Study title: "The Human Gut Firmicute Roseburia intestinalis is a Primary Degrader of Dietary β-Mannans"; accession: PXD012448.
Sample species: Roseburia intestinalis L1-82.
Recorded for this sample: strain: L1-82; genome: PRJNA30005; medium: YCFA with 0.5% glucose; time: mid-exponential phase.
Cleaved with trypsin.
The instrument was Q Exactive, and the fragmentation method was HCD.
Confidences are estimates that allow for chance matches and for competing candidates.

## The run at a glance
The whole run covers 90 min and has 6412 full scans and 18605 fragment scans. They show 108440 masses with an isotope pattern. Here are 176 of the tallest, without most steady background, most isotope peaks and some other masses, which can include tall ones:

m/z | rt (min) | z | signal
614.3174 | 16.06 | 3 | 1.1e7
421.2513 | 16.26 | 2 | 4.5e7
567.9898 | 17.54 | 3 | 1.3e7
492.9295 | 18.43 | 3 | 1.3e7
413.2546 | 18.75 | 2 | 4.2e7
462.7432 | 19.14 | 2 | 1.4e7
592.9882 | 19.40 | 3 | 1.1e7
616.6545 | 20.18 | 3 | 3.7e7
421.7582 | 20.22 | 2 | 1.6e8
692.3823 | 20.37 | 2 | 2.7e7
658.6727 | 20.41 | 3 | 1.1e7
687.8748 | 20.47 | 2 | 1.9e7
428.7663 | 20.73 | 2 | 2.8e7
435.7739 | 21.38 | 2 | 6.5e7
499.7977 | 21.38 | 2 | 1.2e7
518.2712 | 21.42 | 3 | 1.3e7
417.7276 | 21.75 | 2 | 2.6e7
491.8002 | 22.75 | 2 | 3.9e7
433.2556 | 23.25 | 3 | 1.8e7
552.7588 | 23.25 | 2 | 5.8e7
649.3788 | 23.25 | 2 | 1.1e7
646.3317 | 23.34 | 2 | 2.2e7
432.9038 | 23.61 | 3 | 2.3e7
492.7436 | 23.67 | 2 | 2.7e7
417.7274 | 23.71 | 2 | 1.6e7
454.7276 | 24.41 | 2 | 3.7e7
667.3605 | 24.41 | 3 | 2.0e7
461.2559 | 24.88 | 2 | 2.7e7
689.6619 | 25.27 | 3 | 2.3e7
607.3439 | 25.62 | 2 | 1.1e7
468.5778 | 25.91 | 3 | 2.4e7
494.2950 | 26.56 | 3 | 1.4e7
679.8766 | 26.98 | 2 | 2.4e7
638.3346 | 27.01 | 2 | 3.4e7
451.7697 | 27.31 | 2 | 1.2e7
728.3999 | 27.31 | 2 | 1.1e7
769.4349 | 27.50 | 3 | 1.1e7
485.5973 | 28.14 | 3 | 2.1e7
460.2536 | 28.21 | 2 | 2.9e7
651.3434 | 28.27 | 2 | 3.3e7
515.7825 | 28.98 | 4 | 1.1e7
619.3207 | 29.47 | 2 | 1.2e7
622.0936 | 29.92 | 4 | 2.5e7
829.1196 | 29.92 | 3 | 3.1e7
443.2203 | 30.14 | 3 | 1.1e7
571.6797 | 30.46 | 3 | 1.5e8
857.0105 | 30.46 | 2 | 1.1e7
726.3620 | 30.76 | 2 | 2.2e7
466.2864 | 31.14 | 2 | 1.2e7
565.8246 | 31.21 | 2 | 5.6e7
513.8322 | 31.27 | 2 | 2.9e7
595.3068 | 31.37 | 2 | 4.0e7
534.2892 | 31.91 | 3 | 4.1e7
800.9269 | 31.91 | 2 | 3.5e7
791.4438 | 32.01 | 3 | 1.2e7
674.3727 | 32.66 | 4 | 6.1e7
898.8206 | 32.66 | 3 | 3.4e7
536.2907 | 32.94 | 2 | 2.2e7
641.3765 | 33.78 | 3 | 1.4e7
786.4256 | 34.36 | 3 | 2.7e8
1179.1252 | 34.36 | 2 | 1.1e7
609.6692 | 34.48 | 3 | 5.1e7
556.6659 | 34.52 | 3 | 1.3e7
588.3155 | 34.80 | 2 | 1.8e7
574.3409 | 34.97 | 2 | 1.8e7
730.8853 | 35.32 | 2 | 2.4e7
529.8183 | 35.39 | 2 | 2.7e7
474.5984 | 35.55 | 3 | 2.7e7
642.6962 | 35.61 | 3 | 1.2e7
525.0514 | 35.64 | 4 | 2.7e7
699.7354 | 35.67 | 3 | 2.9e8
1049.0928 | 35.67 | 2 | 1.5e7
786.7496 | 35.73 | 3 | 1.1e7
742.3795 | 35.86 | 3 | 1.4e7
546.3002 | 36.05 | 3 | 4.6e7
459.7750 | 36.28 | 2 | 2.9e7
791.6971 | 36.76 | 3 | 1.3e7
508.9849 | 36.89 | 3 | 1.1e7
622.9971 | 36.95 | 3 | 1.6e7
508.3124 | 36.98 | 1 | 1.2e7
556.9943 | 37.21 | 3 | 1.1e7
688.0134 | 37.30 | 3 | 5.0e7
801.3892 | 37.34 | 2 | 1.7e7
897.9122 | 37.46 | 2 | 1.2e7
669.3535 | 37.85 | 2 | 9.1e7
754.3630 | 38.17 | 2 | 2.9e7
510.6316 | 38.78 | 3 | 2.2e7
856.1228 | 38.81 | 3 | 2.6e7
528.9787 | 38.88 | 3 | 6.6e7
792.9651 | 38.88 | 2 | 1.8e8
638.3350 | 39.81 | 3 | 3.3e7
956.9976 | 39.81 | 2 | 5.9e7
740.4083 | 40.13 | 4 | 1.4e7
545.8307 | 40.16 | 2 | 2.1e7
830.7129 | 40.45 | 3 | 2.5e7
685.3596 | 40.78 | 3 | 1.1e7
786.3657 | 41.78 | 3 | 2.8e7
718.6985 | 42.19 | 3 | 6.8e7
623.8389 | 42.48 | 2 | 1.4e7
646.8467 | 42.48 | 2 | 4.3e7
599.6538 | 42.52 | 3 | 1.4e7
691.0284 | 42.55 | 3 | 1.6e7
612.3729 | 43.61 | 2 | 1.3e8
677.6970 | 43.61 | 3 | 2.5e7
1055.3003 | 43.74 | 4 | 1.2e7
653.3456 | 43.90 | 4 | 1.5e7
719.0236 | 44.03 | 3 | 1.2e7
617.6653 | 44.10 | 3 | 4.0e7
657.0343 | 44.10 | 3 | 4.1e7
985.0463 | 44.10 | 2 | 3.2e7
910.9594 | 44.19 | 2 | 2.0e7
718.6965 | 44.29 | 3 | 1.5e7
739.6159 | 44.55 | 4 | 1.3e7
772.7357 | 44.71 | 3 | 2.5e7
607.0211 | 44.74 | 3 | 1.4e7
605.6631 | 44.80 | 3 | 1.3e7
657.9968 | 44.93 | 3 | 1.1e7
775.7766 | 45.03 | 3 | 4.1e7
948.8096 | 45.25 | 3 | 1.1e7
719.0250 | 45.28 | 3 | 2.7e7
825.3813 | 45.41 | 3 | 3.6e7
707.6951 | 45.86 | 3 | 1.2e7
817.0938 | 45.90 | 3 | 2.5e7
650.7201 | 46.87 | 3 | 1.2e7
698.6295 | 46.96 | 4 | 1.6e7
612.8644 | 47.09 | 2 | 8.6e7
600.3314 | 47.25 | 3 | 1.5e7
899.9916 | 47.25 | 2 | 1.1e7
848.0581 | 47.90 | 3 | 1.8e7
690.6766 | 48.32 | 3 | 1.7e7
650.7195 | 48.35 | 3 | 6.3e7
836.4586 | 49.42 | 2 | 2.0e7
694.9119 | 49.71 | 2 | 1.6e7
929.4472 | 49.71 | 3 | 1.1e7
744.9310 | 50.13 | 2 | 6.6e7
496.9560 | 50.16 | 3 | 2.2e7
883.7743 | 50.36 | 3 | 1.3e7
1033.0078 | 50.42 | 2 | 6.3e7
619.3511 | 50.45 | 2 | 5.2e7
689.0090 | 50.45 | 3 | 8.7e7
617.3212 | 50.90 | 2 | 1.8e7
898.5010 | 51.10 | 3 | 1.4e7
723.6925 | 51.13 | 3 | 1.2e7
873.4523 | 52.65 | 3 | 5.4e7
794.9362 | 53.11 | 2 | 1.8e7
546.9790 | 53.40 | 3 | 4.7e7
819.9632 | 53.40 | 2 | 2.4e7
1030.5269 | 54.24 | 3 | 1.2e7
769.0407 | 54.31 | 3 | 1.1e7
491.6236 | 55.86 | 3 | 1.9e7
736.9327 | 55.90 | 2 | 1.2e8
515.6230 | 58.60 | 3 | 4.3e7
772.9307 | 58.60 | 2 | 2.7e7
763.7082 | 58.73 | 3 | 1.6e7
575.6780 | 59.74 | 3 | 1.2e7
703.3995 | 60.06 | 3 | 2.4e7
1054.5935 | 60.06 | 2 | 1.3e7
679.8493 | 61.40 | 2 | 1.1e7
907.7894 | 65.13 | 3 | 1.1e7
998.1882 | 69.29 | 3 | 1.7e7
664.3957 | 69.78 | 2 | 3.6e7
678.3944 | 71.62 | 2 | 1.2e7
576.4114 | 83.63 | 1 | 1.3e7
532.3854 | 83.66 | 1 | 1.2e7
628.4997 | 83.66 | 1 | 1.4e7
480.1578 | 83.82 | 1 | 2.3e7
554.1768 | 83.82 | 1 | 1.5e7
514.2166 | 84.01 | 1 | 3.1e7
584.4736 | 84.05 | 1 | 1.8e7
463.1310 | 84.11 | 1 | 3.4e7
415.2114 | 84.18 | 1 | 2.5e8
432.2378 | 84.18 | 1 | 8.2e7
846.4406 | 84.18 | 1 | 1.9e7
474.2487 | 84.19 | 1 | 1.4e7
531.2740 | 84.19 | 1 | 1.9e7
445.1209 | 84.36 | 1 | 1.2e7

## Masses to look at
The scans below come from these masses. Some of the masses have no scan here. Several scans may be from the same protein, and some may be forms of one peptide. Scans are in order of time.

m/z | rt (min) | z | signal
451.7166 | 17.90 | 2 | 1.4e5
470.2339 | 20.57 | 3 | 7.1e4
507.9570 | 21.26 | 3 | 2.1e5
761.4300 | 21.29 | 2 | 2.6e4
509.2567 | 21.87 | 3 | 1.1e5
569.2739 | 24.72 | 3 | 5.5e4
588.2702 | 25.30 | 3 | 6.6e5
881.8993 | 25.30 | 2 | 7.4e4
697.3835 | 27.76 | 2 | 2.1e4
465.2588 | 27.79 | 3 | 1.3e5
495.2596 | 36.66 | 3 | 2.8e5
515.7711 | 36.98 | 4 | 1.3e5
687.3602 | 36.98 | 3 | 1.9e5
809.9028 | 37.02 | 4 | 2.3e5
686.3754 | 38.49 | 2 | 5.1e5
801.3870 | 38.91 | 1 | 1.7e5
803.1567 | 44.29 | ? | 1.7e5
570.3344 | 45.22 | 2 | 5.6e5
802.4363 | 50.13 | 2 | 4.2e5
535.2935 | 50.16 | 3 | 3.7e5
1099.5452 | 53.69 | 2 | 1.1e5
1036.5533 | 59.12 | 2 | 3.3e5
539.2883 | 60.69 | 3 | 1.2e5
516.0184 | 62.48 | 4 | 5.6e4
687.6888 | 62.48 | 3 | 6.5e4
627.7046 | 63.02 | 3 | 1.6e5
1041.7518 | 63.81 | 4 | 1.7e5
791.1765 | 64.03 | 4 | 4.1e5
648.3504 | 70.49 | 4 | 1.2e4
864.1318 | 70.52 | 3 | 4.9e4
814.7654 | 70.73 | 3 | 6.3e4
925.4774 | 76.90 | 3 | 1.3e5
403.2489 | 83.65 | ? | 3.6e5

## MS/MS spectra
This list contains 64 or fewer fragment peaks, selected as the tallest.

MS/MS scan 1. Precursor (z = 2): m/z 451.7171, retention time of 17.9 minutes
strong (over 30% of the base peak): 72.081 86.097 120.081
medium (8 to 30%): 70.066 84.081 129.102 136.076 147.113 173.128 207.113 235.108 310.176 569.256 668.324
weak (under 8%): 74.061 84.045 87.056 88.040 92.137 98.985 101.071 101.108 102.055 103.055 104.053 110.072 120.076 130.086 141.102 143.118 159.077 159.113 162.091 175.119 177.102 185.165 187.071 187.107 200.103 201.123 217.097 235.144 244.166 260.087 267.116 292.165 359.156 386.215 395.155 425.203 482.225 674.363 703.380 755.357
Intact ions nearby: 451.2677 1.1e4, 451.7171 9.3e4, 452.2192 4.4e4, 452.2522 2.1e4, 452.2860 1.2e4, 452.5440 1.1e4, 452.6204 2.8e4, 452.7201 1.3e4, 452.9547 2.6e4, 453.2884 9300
Leading candidate: KYADDYK
Estimated probability: 90%
Labelled peaks:
84.081	immonium K-NH3
88.040	immonium D
101.108	a1
129.102	y1-H2O
130.086	y1-NH3
136.076	immonium Y
147.113	y1
292.165	b2
310.176	y2
425.203	y3

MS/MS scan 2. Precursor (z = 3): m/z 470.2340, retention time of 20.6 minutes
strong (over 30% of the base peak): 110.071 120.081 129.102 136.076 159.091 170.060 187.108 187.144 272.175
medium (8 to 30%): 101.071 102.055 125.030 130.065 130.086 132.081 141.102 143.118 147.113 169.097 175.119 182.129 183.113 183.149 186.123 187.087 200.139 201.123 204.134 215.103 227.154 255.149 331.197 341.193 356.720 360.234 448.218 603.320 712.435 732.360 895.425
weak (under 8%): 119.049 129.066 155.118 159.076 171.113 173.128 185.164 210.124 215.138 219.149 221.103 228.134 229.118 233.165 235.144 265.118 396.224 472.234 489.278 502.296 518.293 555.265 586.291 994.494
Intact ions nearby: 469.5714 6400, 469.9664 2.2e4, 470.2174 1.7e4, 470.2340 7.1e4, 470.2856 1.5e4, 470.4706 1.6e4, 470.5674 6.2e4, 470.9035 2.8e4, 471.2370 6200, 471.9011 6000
Leading candidate: WIDVYENEGKR
Estimated probability: 99%
Labelled peaks:
102.055	immonium E
136.076	immonium Y
159.091	immonium W
175.119	y1
272.175	a2
360.234	y3
448.218	y7++
489.278	y4
555.265	y9++
586.291	y5-NH3
603.320	y5
732.360	y6
895.425	y7
994.494	y8

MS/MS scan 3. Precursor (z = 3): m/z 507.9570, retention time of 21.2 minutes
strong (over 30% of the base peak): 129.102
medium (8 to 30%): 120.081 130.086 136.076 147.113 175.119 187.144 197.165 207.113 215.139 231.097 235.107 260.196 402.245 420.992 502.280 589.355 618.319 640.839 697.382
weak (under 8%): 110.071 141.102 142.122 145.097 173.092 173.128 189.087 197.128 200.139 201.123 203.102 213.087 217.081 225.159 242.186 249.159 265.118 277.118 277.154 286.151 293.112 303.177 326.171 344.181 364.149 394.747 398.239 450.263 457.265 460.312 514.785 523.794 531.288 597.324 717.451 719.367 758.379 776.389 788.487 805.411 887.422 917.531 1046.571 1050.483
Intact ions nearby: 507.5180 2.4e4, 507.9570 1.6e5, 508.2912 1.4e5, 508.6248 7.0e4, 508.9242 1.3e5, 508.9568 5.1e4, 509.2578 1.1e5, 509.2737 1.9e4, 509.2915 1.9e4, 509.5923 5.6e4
Leading candidate: KISFEEAKETVLK
Estimated probability: 99%
Labelled peaks:
120.081	immonium F
129.102	y1-H2O
130.086	y1-NH3
147.113	y1
225.159	b2-NH3
242.186	b2
260.196	y2
364.149	int SFE
394.747	y7++
450.263	y8-H2O++
460.312	y4
502.280	p-NH3+++
514.785	y9-H2O++
523.794	y9++
589.355	y5
597.324	y10++
640.839	y11++
697.382	y12++
717.451	y6
788.487	y7
805.411	b7
917.531	y8
1046.571	y9
Further peaks fit a co-eluting peptide: ITEIYEGTSEVQR, charge 3, m/z 508.92; its peaks: y1 175.119, b2 215.139, y2 303.177, b3 344.181, y3 402.245, b4 457.265, y4 531.288, y5 618.319, y6 719.367, y7 776.389

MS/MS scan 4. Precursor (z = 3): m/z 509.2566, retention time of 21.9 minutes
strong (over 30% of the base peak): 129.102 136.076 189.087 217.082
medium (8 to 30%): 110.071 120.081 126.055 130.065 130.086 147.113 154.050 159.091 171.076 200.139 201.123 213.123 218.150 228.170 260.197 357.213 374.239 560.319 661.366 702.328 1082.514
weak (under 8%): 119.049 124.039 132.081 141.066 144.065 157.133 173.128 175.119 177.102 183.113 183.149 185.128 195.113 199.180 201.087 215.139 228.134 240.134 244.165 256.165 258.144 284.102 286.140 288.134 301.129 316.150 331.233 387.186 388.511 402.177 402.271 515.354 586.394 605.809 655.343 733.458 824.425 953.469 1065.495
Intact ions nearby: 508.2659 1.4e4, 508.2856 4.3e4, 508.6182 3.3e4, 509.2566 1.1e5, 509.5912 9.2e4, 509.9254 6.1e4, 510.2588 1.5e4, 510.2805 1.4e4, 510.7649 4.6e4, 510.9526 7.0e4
Leading candidate: SEVKEEYTWNLK
Estimated probability: 99%
Labelled peaks:
129.102	y1-H2O
130.086	y1-NH3
136.076	immonium Y
147.113	y1
159.091	immonium W
189.087	a2
200.139	int NL-CO
217.082	b2
228.134	int NL
228.170	int VK
240.134	int KE-H2O
258.144	int KE
260.197	y2
288.134	int TW
301.129	int WN
316.150	b3
357.213	y3-NH3
374.239	y3
387.186	int KEE
402.177	int TWN
560.319	y4
605.809	y9++
655.343	y10++
661.366	y5
702.328	b6
824.425	y6
953.469	y7
1065.495	y8-NH3
1082.514	y8

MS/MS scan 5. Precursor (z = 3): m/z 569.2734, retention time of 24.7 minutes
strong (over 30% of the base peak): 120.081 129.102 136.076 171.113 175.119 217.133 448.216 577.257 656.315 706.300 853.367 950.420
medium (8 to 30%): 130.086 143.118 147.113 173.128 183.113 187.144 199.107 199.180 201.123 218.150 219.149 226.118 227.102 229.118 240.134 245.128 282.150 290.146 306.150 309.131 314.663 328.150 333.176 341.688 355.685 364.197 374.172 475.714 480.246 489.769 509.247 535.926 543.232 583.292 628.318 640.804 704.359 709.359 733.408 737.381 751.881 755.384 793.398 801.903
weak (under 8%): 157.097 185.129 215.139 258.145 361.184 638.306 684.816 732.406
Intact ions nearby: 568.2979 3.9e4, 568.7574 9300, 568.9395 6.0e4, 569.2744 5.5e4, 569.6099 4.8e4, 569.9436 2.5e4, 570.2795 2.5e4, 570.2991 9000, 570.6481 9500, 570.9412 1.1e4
Leading candidate: LSHGNFVPFEESADR with an M+1 precursor
Estimated probability: 99%
Labelled peaks:
120.081	immonium F
173.128	a2
175.119	y1
183.113	b2-H2O
201.123	b2
217.133	int PF-CO
245.128	int PF
290.146	y2
309.131	int HGN
361.184	y3
374.172	int PFE
448.216	y4
475.714	y8++
509.247	b5
577.257	y5
628.318	a6
638.306	b6-H2O
656.315	b6
706.300	y6
755.384	b7
853.367	y7
950.420	y8

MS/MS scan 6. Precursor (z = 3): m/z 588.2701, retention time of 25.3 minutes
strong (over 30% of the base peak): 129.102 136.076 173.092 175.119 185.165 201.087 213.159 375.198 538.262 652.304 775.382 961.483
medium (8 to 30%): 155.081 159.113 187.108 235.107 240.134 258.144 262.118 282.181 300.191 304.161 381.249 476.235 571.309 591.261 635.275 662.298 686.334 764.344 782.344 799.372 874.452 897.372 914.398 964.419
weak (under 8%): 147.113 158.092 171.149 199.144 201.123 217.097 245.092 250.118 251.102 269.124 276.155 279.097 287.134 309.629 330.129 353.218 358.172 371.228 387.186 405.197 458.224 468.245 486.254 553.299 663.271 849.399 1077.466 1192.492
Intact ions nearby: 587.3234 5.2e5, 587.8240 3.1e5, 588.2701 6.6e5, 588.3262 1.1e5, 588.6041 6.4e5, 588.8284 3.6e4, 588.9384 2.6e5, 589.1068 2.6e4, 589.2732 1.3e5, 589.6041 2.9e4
Leading candidate: AEEKLDYDFNYAER
Estimated probability: 99%
Labelled peaks:
136.076	immonium Y
158.092	y1-NH3
173.092	a2
175.119	y1
201.087	b2
235.107	int YA
240.134	int EK-H2O
251.102	int DY-CO
258.144	int EK
262.118	int FN
279.097	int DY
287.134	y2-NH3
304.161	y2
330.129	b3
353.218	int EKL-H2O
358.172	y3-NH3
371.228	int EKL
375.198	y3
387.186	int EEK
458.224	b4
486.254	int EKLD
538.262	y4
553.299	b5-H2O
571.309	b5
635.275	y5-NH3
652.304	y5
686.334	b6
782.344	y6-NH3
799.372	y6
849.399	b7
897.372	y7-NH3
914.398	y7
964.419	b8
1077.466	y8
1192.492	y9

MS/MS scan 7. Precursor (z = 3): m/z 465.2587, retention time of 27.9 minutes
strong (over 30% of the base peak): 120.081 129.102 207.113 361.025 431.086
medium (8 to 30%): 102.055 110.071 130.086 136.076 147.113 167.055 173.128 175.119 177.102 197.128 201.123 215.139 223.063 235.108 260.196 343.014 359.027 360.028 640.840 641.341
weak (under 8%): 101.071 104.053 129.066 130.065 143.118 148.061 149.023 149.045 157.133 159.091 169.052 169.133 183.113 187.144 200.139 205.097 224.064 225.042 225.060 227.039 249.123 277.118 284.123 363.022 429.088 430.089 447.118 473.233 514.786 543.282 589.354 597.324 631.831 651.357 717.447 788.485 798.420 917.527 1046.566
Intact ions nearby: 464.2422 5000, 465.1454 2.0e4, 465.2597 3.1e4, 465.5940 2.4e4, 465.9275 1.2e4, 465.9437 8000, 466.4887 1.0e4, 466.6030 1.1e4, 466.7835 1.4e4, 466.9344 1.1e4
Compared with scan 3, this peptide measures about 128.09 Da lighter. Shared peaks include that scan's y2, y5, y6, y7, y8, y9, y10++ and y11++.
Leading candidate: ISFEEAKETVLK
Estimated probability: 99%
Labelled peaks:
102.055	immonium E
120.081	immonium F
129.102	y1-H2O
130.086	y1-NH3
147.113	y1
173.128	a2
183.113	b2-H2O
201.123	b2
260.196	y2
514.786	y9-H2O++
589.354	y5
597.324	y10++
631.831	y11-H2O++
640.840	y11++
641.341	y11++ iso1
717.447	y6
788.485	y7
917.527	y8
1046.566	y9

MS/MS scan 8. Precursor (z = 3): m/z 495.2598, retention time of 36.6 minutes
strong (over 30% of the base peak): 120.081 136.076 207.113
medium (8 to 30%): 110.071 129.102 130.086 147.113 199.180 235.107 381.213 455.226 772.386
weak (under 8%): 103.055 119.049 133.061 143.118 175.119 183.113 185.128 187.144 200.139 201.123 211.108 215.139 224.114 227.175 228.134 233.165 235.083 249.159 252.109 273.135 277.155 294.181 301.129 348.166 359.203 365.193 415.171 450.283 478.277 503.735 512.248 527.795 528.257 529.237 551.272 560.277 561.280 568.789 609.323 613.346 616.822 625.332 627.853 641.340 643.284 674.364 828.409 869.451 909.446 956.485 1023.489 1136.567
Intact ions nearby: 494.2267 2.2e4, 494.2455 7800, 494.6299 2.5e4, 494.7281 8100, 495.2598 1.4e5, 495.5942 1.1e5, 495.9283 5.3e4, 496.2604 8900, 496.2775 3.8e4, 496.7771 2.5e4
Leading candidate: AYLLNHYLDSFK
Estimated probability: 99%
Labelled peaks:
110.071	immonium H
120.081	immonium F
129.102	y1-H2O
130.086	y1-NH3
136.076	immonium Y
147.113	y1
199.180	int LL-CO
200.139	int LN-CO
207.113	a2
224.114	int NH-CO
227.175	int LL
228.134	int LN
235.107	b2
252.109	int NH
273.135	int HY-CO
277.155	y2-NH3
294.181	y2
301.129	int HY
365.193	int LNH
381.213	y3
415.171	int NHY
455.226	y7++
478.277	int LLNH
503.735	y8-NH3++
512.248	y8++
528.257	int LNHY
529.237	int HYLD
560.277	y9-NH3++
568.789	y9++
609.323	y5
616.822	y10-NH3++
625.332	y10++
772.386	y6
909.446	y7
1023.489	y8
1136.567	y9

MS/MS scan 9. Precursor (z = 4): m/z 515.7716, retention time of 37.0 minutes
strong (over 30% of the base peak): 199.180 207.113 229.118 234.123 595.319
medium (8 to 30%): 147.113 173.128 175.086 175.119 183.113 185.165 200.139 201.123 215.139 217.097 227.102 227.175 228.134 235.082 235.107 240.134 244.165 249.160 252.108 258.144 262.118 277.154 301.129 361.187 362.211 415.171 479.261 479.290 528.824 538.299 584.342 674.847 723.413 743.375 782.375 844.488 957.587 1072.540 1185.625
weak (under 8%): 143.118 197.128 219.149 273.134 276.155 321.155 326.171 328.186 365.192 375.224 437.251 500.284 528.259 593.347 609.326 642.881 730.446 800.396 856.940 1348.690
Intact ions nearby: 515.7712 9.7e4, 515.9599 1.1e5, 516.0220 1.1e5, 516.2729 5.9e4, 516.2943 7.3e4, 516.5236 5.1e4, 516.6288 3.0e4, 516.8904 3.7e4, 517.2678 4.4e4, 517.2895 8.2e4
Compared with scan 8, this peptide measures about 576.30 Da heavier. Shared peaks include scan 8's b2. Shifted by that mass, divided by the ion's charge: that scan's y1 to 723.413 (y6 here), y5 to 1185.625 (y10 here), y6 to 1348.690 (y11 here), y7++ to 743.375 (y12++ here), y8++ to 800.396 (y13++ here).
Leading candidate: AYLLNHYLDSFKGTVYR
Estimated probability: 99%
Labelled peaks:
173.128	int TV-CO
175.119	y1
183.113	int TV-H2O
199.180	int LL-CO
200.139	int LN-CO
201.123	int TV
207.113	a2
217.097	b2-H2O
227.175	int LL
228.134	int LN
229.118	int LD
235.107	b2
240.134	int GTV-H2O
249.160	int YL-CO
252.108	int NH
258.144	int GTV
273.134	int HY-CO
277.154	int YL
301.129	int HY
321.155	y2-NH3
362.211	y6++
365.192	int LNH
415.171	int NHY
437.251	y3
479.261	y8++
528.259	y9-NH3++
538.299	y4
595.319	y5
609.326	y15+++
674.847	y11++
723.413	y6
743.375	y12++
800.396	y13++
856.940	y14++
1072.540	y9
1185.625	y10
1348.690	y11

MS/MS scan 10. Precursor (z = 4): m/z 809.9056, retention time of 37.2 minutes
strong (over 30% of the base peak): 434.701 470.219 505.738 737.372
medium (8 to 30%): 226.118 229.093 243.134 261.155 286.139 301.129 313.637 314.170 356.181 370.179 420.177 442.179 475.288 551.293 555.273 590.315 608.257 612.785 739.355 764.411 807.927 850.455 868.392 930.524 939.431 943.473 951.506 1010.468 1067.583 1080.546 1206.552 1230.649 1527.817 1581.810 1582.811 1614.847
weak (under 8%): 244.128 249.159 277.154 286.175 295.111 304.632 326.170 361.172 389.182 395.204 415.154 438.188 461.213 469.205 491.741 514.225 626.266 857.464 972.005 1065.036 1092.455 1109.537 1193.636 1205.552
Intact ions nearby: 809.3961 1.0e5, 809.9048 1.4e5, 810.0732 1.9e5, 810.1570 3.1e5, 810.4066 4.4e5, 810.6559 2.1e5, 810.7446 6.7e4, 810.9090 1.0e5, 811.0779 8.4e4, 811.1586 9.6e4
Leading candidate: HYHSTLEAAVDANNVSPTVYHNLIDTINK
Estimated probability: 99%
Labelled peaks:
229.093	int NN
243.134	int LE
244.128	y2-NH3
261.155	y2
286.139	int AVD
301.129	b2
304.632	b5-H2O++
313.637	b5++
314.170	int LEA
361.172	b6-H2O++
370.179	b6++
415.154	int DANN
420.177	b3-H2O
434.701	b7++
438.188	b3
461.213	b8-H2O++
470.219	b8++
475.288	y4
505.738	b9++
555.273	b10++
590.315	y5
608.257	b5-H2O
612.785	b11++
626.266	b5
739.355	b6
764.411	y13++
807.927	y14++
857.464	y15++
868.392	b7
930.524	y8
939.431	b8
1010.468	b9
1067.583	y9
1109.537	b10
1206.552	b11-H2O
1230.649	y10
1527.817	y13
1614.847	y14

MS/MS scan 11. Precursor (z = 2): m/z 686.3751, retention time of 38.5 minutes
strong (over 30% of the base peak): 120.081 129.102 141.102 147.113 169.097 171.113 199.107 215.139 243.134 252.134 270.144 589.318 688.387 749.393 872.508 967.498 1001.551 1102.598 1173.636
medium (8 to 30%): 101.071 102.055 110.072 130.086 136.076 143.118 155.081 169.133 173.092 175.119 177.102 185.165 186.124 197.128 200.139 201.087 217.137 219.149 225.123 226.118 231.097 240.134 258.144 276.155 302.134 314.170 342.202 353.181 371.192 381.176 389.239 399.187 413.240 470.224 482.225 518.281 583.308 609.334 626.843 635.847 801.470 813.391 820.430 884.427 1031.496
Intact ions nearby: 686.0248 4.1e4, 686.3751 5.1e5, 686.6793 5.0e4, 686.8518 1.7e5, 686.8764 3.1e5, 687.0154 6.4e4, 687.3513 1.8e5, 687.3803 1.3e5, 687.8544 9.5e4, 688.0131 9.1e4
Leading candidate: not identified

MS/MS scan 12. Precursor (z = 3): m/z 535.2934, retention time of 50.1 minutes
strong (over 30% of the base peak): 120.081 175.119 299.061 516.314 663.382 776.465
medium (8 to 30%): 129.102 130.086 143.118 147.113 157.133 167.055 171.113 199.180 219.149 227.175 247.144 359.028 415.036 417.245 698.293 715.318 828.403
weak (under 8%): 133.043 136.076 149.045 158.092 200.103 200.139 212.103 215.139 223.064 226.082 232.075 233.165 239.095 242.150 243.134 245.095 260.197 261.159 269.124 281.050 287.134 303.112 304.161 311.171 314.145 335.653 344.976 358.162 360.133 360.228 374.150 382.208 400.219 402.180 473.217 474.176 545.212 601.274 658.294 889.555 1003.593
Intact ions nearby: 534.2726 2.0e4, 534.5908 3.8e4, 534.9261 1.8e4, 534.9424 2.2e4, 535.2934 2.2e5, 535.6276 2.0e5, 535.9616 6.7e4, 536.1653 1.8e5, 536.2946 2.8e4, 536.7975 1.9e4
Leading candidate: VAAC[Carbamidomethyl]AQNLLFVLER
Estimated probability: 99%
Labelled peaks:
120.081	immonium F
133.043	immonium C(cam)
143.118	a2
158.092	y1-NH3
171.113	b2
175.119	y1
199.180	int LL-CO
200.103	int AQ
215.139	int LE-CO
219.149	int FV-CO
227.175	int LL
232.075	int AC[Carbamidomethyl]
233.165	int LF-CO
242.150	b3
243.134	int LE
247.144	int FV
261.159	int LF
287.134	y2-NH3
303.112	int AAC[Carbamidomethyl]
304.161	y2
314.145	int AQN
360.133	int C[Carbamidomethyl]AQ
360.228	int LFV
374.150	int AAC[Carbamidomethyl]A
400.219	y3-NH3
402.180	b4
417.245	y3
473.217	b5
474.176	int C[Carbamidomethyl]AQN
516.314	y4
601.274	b6
663.382	y5
698.293	b7-NH3
715.318	b7
776.465	y6
828.403	b8
889.555	y7
1003.593	y8

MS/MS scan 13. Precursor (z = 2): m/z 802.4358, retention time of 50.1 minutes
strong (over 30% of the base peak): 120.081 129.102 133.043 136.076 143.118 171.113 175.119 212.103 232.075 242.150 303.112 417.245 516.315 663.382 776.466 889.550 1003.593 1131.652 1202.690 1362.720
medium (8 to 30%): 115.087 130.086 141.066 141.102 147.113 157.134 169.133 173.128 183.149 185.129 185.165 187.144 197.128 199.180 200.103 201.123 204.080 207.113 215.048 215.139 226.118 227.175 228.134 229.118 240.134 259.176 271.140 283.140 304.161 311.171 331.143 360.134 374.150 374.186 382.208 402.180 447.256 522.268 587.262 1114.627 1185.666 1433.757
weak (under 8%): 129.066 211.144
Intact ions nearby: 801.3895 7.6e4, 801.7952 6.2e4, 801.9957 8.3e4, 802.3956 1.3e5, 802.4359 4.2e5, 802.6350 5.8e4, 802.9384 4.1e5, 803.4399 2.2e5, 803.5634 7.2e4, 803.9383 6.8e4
Same neutral mass as scan 12, in a different charge state and at about the same time. The peaks in common include scan 12's y1, y2, y3, y4, y5, y6, y7 and y8.
Leading candidate: VAAC[Carbamidomethyl]AQNLLFVLER
Estimated probability: 99%
Labelled peaks:
120.081	immonium F
133.043	immonium C(cam)
143.118	a2
171.113	b2
175.119	y1
199.180	int LL-CO
200.103	int AQ
204.080	int AC[Carbamidomethyl]-CO
227.175	int LL
228.134	int NL
232.075	int AC[Carbamidomethyl]
242.150	b3
303.112	int AAC[Carbamidomethyl]
304.161	y2
360.134	int C[Carbamidomethyl]AQ
374.150	int AAC[Carbamidomethyl]A
374.186	a4
402.180	b4
417.245	y3
516.315	y4
663.382	y5
776.466	y6
889.550	y7
1003.593	y8
1114.627	y9-NH3
1131.652	y9
1185.666	y10-NH3
1202.690	y10
1362.720	y11
1433.757	y12

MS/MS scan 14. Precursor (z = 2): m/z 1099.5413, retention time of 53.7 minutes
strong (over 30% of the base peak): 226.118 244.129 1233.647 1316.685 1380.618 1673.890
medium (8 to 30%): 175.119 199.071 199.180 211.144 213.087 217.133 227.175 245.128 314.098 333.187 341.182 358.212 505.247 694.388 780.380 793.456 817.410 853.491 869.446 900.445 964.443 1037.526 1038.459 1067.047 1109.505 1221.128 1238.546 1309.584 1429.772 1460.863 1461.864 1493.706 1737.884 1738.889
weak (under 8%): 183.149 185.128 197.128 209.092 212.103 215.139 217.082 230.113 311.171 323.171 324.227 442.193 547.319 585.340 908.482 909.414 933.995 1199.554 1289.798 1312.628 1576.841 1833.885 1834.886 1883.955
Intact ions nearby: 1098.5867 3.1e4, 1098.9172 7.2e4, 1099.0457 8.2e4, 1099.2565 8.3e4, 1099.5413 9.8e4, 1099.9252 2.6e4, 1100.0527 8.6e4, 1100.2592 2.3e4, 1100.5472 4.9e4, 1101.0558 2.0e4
Leading candidate: no reliable match

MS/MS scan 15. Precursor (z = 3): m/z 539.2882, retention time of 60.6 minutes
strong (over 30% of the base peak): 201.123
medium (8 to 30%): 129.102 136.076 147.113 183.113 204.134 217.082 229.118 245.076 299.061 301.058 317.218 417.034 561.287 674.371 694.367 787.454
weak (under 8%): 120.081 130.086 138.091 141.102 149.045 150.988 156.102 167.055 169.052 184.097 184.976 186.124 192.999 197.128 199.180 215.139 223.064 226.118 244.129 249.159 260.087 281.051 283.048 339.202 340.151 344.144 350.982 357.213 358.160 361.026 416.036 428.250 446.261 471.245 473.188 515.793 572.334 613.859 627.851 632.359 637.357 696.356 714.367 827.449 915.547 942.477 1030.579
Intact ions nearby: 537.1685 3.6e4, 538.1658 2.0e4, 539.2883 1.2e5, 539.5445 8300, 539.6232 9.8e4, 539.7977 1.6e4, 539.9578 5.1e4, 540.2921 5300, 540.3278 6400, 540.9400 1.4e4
Leading candidate: DLDEIDKILDEIGK
Estimated probability: 99%
Labelled peaks:
129.102	y1-H2O
130.086	y1-NH3
147.113	y1
186.124	y2-H2O
201.123	a2
204.134	y2
217.082	int DE-CO
229.118	b2
244.129	int DK
245.076	int DE
317.218	y3
340.151	int LDE-H2O
344.144	b3
357.213	int IDK
358.160	int LDE
428.250	y4-H2O
446.261	y4
471.245	int LDEI
473.188	b4
515.793	y9++
561.287	y5
572.334	y10++
627.851	y11-H2O++
674.371	y6
694.367	y12++
787.454	y7
915.547	y8
942.477	b8
1030.579	y9

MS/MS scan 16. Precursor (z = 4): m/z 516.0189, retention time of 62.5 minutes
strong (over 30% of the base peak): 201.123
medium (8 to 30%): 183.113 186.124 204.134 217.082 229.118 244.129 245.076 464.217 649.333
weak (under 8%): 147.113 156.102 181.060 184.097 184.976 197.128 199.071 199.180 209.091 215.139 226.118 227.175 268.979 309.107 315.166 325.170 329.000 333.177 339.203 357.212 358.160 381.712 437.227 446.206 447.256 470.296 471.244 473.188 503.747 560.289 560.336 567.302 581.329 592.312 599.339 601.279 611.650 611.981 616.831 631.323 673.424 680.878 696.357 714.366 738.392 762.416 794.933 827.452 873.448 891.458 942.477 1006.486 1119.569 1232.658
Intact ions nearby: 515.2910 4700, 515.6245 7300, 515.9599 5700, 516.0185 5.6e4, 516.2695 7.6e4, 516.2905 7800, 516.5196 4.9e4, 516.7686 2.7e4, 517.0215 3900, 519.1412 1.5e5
Against scan 15, the neutral mass is about 445.20 Da heavier. The peaks in common include scan 15's b2, b4, b8, y1 and y2. Shifted by that mass: scan 15's y3 to 762.416 (y7 here), y4 to 891.458 (y8 here), y5 to 1006.486 (y9 here), y6 to 1119.569 (y10 here), y7 to 1232.658 (y11 here).
Leading candidate: DLDEIDKILDEIGKMEGK
Estimated probability: 99%
Labelled peaks:
147.113	y1
186.124	y2-H2O
199.180	int IL-CO
201.123	a2
204.134	y2
217.082	int DE-CO
227.175	int IL
229.118	b2
244.129	int DK
245.076	int DE
315.166	y3-H2O
325.170	y6++
333.177	y3
357.212	int IDK
358.160	int LDE
381.712	y7++
437.227	y8-H2O++
446.206	y4-H2O
464.217	y4
470.296	int IDKI
471.244	int LDEI
473.188	b4
503.747	y9++
560.289	y10++
592.312	y5
611.650	y16+++
616.831	y11++
631.323	y6-H2O
649.333	y6
680.878	y12++
738.392	y13++
762.416	y7
794.933	y14++
873.448	y8-H2O
891.458	y8
942.477	b8
1006.486	y9
1119.569	y10
1232.658	y11

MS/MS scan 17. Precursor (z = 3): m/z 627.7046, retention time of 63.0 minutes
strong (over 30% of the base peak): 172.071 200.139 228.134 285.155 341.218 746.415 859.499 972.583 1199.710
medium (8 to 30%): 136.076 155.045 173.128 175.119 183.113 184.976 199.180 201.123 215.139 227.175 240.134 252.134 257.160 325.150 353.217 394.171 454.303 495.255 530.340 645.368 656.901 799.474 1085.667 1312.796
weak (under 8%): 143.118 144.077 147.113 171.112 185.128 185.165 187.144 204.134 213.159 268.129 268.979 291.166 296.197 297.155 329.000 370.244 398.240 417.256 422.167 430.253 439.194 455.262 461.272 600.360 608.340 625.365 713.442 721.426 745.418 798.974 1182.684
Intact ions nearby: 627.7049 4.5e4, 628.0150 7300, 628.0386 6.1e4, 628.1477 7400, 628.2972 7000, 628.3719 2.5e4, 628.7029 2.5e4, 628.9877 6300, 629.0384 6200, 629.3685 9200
Leading candidate: GNIGNIINLLITDLNKR
Estimated probability: 99%
Labelled peaks:
143.118	int IG-CO
144.077	a2
155.045	b2-NH3
171.112	int IG
172.071	b2
175.119	y1
187.144	int IT-CO
199.180	int II-CO
200.139	int NI-CO
215.139	int IT
227.175	int II
228.134	int NI
257.160	a3
268.129	b3-NH3
285.155	b3
325.150	b4-NH3
341.218	int NII
398.240	int IGNI
417.256	y3
430.253	y7++
439.194	b5-NH3
454.303	int IINL
455.262	int NIIN
530.340	y4
600.360	y10++
645.368	y5
656.901	y11++
713.442	y12++
746.415	y6
798.974	y14++
859.499	y7
972.583	y8
1085.667	y9
1182.684	y10-NH3
1199.710	y10
1312.796	y11

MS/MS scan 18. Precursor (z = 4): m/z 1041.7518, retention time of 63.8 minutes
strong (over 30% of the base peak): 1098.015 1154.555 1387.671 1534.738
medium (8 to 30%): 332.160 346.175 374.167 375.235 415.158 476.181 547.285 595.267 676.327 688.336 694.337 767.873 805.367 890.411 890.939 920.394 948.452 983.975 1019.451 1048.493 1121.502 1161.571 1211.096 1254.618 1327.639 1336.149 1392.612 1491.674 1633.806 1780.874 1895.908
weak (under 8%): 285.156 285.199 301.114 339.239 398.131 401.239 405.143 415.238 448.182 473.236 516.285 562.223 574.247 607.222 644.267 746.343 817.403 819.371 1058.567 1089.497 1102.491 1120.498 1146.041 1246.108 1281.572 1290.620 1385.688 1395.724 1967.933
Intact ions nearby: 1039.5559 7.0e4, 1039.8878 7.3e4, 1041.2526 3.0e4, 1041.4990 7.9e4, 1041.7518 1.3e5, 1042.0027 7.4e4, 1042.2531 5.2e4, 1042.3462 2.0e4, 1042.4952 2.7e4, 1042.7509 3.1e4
Leading candidate: LVAMTGDMAETSGQVYSIINNADFVFPEIKDEEGDTVR with an M+2 precursor
Estimated probability: 99%
Labelled peaks:
285.156	int GQV
301.114	int NAD
374.167	int TSGQ
375.235	y3
405.143	int MTGD
415.158	int NNAD
415.238	b4
448.182	int NADF
473.236	y4-NH3
516.285	b5
547.285	y5
676.327	y6
688.336	b7
694.337	y12++
767.873	y13++
805.367	y7
817.403	y14++
819.371	b8
890.411	b9
890.939	y15++
920.394	y8
948.452	y16++
983.975	y17++
1019.451	b10
1048.493	y9
1089.497	y19-NH3++
1098.015	y19++
1102.491	b11-H2O
1120.498	b11
1121.502	b11 iso1
1146.041	y20-NH3++
1154.555	y20++
1161.571	y10
1211.096	y21++
1246.108	y22-NH3++
1254.618	y22++
1290.620	y11
1327.639	y23-NH3++
1336.149	y23++
1385.688	y24++
1387.671	y12
1392.612	b14
1491.674	b15
1534.738	y13
1633.806	y14
1780.874	y15
1895.908	y16
1967.933	b19

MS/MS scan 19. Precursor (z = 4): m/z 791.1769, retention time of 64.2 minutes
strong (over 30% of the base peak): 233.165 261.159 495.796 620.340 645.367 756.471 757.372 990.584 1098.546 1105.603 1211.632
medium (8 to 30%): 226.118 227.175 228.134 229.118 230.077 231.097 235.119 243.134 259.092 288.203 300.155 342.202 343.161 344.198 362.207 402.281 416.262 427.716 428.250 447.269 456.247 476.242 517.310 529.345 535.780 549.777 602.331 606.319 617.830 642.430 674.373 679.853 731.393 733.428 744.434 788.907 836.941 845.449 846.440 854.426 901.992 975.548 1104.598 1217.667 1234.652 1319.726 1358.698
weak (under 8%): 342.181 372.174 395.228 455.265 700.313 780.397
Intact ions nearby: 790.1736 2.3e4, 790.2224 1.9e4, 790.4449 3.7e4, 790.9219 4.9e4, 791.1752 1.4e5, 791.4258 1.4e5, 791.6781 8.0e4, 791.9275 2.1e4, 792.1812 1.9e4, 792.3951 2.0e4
Leading candidate: LAEEKGEPPFLFILDNIEDPHNLGAIIR with an M+1 precursor
Estimated probability: 99%
Labelled peaks:
227.175	int IL
228.134	int NI
229.118	int LD
230.077	int DN
231.097	int EE-CO
233.165	int FL-CO
235.119	int PH
243.134	int IE
259.092	int EE
261.159	int FL
288.203	y2
342.181	int PPF
342.202	int ILD
343.161	int LDN
427.716	b8++
447.269	y8++
455.265	int PPFL
456.247	int ILDN
476.242	b9++
495.796	y9++
529.345	y5
549.777	b10++
602.331	int PPFLF
606.319	b11++
617.830	y11++
642.430	y6
674.373	y12++
679.853	b12++
731.393	y13++
756.471	y7
757.372	b7
780.397	y14-NH3++
788.907	y14++
836.941	y15-NH3++
845.449	y15++
854.426	b8
901.992	y16++
990.584	y9
1098.546	b10
1105.603	y10
1211.632	b11
1234.652	y11
1358.698	b12

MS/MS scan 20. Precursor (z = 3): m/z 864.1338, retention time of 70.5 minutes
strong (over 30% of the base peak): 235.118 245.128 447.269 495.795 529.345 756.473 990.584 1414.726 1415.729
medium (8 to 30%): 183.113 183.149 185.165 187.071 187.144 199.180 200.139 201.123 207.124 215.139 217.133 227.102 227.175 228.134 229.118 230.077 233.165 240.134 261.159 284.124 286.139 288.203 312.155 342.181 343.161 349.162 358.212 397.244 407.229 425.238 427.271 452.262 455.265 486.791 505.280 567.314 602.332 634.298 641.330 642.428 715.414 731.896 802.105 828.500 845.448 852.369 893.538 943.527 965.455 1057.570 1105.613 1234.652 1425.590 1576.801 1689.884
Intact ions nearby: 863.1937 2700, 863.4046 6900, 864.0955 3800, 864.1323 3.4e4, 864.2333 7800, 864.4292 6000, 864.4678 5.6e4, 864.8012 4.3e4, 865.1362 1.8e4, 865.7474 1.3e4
Leading candidate: GEPPFLFILDNIEDPHNLGAIIR
Estimated probability: 99%
Labelled peaks:
187.071	b2
284.124	b3
288.203	y2
342.181	int PPF
343.161	int LDN
349.162	int PHN
358.212	int PFL
447.269	y8++
455.265	int PPFL
495.795	y9++
505.280	int PFLF
529.345	y5
602.332	int PPFLF
641.330	b6
642.428	y6
715.414	int PPFLFI
756.473	y7
802.105	y21+++
845.448	y15++
893.538	y8
990.584	y9
1105.613	y10
1234.652	y11
1576.801	y14
1689.884	y15

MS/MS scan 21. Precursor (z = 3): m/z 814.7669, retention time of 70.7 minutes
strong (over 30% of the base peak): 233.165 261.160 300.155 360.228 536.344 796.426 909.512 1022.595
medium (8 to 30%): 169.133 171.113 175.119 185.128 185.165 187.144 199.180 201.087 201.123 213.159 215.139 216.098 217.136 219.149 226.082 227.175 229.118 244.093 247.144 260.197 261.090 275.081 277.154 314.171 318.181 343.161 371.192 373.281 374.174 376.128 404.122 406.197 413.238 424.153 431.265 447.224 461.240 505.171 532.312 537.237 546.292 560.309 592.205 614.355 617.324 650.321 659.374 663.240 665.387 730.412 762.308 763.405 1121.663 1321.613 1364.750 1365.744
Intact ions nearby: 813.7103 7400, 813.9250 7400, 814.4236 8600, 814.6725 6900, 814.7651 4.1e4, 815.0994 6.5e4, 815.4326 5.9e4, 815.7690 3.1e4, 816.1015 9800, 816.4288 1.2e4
Leading candidate: IFVAEVASTC[Carbamidomethyl]NEVLLMEYLLK
Estimated probability: 99%
Labelled peaks:
171.113	int VA
185.165	int VL-CO
187.144	y3++
199.180	int LL-CO
201.087	int AE
201.123	int EV-CO
213.159	int VL
216.098	int NE-CO
219.149	int FV-CO
226.082	int NE-H2O
227.175	int LL
229.118	int EV
233.165	a2
244.093	int NE
247.144	int FV
260.197	y2
261.090	int ME
261.160	b2
275.081	int C[Carbamidomethyl]N
277.154	int YL
300.155	int VAE
318.181	int FVA
343.161	int NEV
360.228	b3
371.192	int AEVA
373.281	y3
374.174	int LME
376.128	int TC[Carbamidomethyl]N
404.122	int C[Carbamidomethyl]NE
406.197	int EYL
424.153	int MEY
431.265	b4
447.224	int FVAE
505.171	int TC[Carbamidomethyl]NE
532.312	a5
536.344	y4
537.237	int LMEY
560.309	b5
659.374	b6
665.387	y5
730.412	b7
796.426	y6
909.512	y7
1022.595	y8
1121.663	y9
1321.613	b12
1364.750	y11
1365.744	y11 iso1

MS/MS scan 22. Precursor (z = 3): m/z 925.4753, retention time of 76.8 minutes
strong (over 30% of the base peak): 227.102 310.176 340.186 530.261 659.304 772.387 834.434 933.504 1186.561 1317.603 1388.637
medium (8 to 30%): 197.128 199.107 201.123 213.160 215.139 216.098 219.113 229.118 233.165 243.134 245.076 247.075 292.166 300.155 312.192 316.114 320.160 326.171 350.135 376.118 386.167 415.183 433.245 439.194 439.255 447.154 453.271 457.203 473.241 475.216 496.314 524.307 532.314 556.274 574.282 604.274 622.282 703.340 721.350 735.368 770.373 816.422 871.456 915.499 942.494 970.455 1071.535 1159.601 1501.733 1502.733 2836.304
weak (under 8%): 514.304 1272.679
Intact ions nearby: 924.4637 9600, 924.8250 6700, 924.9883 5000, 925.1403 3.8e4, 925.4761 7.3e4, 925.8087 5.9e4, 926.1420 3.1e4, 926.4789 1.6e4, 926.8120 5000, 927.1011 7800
Leading candidate: VSSQTAFIVPEILAMDEAVLEGYYK with an M+1 precursor
Estimated probability: 99%
Labelled peaks:
197.128	int VP
199.107	int PE-CO
213.160	int IV
215.139	int EI-CO
216.098	int SQ
219.113	int AF
227.102	int PE
243.134	int EI
245.076	int DE
247.075	int MD
292.166	y2-H2O
300.155	int EAV
310.176	y2
316.114	int DEA
320.160	int TAF
326.171	int VPE
340.186	int PEI
350.135	int EGY
376.118	int MDE
415.183	int DEAV
433.245	int TAFI
439.255	int IVPE
447.154	int AMDE
453.271	int PEIL
473.241	y3
524.307	int PEILA
530.261	y4
556.274	b6-H2O
574.282	b6
659.304	y5
703.340	b7-H2O
721.350	b7
772.387	y6
816.422	b8-H2O
834.434	b8
871.456	y7
915.499	b9-H2O
933.504	b9
942.494	y8
1071.535	y9
1159.601	b11
1186.561	y10
1272.679	b12
1317.603	y11
1388.637	y12
1501.733	y13
1502.733	y13 iso1

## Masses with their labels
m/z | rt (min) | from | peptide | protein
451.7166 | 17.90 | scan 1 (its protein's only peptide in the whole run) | KYADDYK | Ski2-like helicase (A0A6N3H2S6) (rests on one peptide)
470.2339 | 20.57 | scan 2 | WIDVYENEGKR | pepF
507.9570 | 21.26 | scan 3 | KISFEEAKETVLK | pepF
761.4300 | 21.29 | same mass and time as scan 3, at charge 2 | KISFEEAKETVLK | pepF
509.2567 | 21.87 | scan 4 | SEVKEEYTWNLK | pepF
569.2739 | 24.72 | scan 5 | LSHGNFVPFEESADR with an M+1 precursor | pepF
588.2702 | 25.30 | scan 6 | AEEKLDYDFNYAER | pepF
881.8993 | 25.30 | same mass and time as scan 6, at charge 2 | AEEKLDYDFNYAER | pepF
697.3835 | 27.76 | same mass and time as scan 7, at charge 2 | ISFEEAKETVLK | pepF
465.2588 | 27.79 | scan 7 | ISFEEAKETVLK | pepF
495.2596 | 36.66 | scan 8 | AYLLNHYLDSFK | pepF
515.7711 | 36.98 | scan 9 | AYLLNHYLDSFKGTVYR | pepF
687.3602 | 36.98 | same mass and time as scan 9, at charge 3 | AYLLNHYLDSFKGTVYR | pepF
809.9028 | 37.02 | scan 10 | HYHSTLEAAVDANNVSPTVYHNLIDTINK | pepF
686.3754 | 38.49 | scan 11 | no label | -
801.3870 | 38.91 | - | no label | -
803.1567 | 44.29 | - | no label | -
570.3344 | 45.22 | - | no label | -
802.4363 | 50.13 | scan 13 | VAAC[Carbamidomethyl]AQNLLFVLER | pepF
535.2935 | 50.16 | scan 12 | VAAC[Carbamidomethyl]AQNLLFVLER | pepF
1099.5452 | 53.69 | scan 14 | no label | -
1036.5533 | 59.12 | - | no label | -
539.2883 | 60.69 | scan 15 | DLDEIDKILDEIGK | pepF
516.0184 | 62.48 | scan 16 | DLDEIDKILDEIGKMEGK | pepF
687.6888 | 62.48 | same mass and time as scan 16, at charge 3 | DLDEIDKILDEIGKMEGK | pepF
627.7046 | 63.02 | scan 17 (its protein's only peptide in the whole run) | GNIGNIINLLITDLNKR | clpB (rests on one peptide)
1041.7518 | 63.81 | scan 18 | LVAMTGDMAETSGQVYSIINNADFVFPEIKDEEGDTVR with an M+2 precursor | pepF
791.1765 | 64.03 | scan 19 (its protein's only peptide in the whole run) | LAEEKGEPPFLFILDNIEDPHNLGAIIR with an M+1 precursor | RNA methyltransferase, TrmH family, group 3 (C7GEZ2) (rests on one peptide)
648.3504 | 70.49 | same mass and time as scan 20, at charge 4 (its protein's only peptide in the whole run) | GEPPFLFILDNIEDPHNLGAIIR | RNA methyltransferase, TrmH family, group 3 (C7GEZ2) (rests on one peptide)
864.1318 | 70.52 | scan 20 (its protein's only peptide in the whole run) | GEPPFLFILDNIEDPHNLGAIIR | RNA methyltransferase, TrmH family, group 3 (C7GEZ2) (rests on one peptide)
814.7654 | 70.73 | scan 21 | IFVAEVASTC[Carbamidomethyl]NEVLLMEYLLK | pepF
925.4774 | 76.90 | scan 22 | VSSQTAFIVPEILAMDEAVLEGYYK with an M+1 precursor | pepF
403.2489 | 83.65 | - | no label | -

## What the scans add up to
- Scans 2, 3, 4, 5, 6, 7, 8, 9, 10, 12, 13, 15, 16, 18, 21 and 22: 15 peptides of Oligopeptidase F (pepF, C7G7P1). These scans cover residues 9-20, 32-63, 67-80, 105-129, 159-211, 251-279, 316-328, 349-359, 414-434 and 443-459 of its 600 residues.
- Scans 19 and 20: 2 peptides of RNA methyltransferase, TrmH family, group 3 (RIL182_03100, C7GEZ2). These scans cover residues 90-117 of its 246 residues.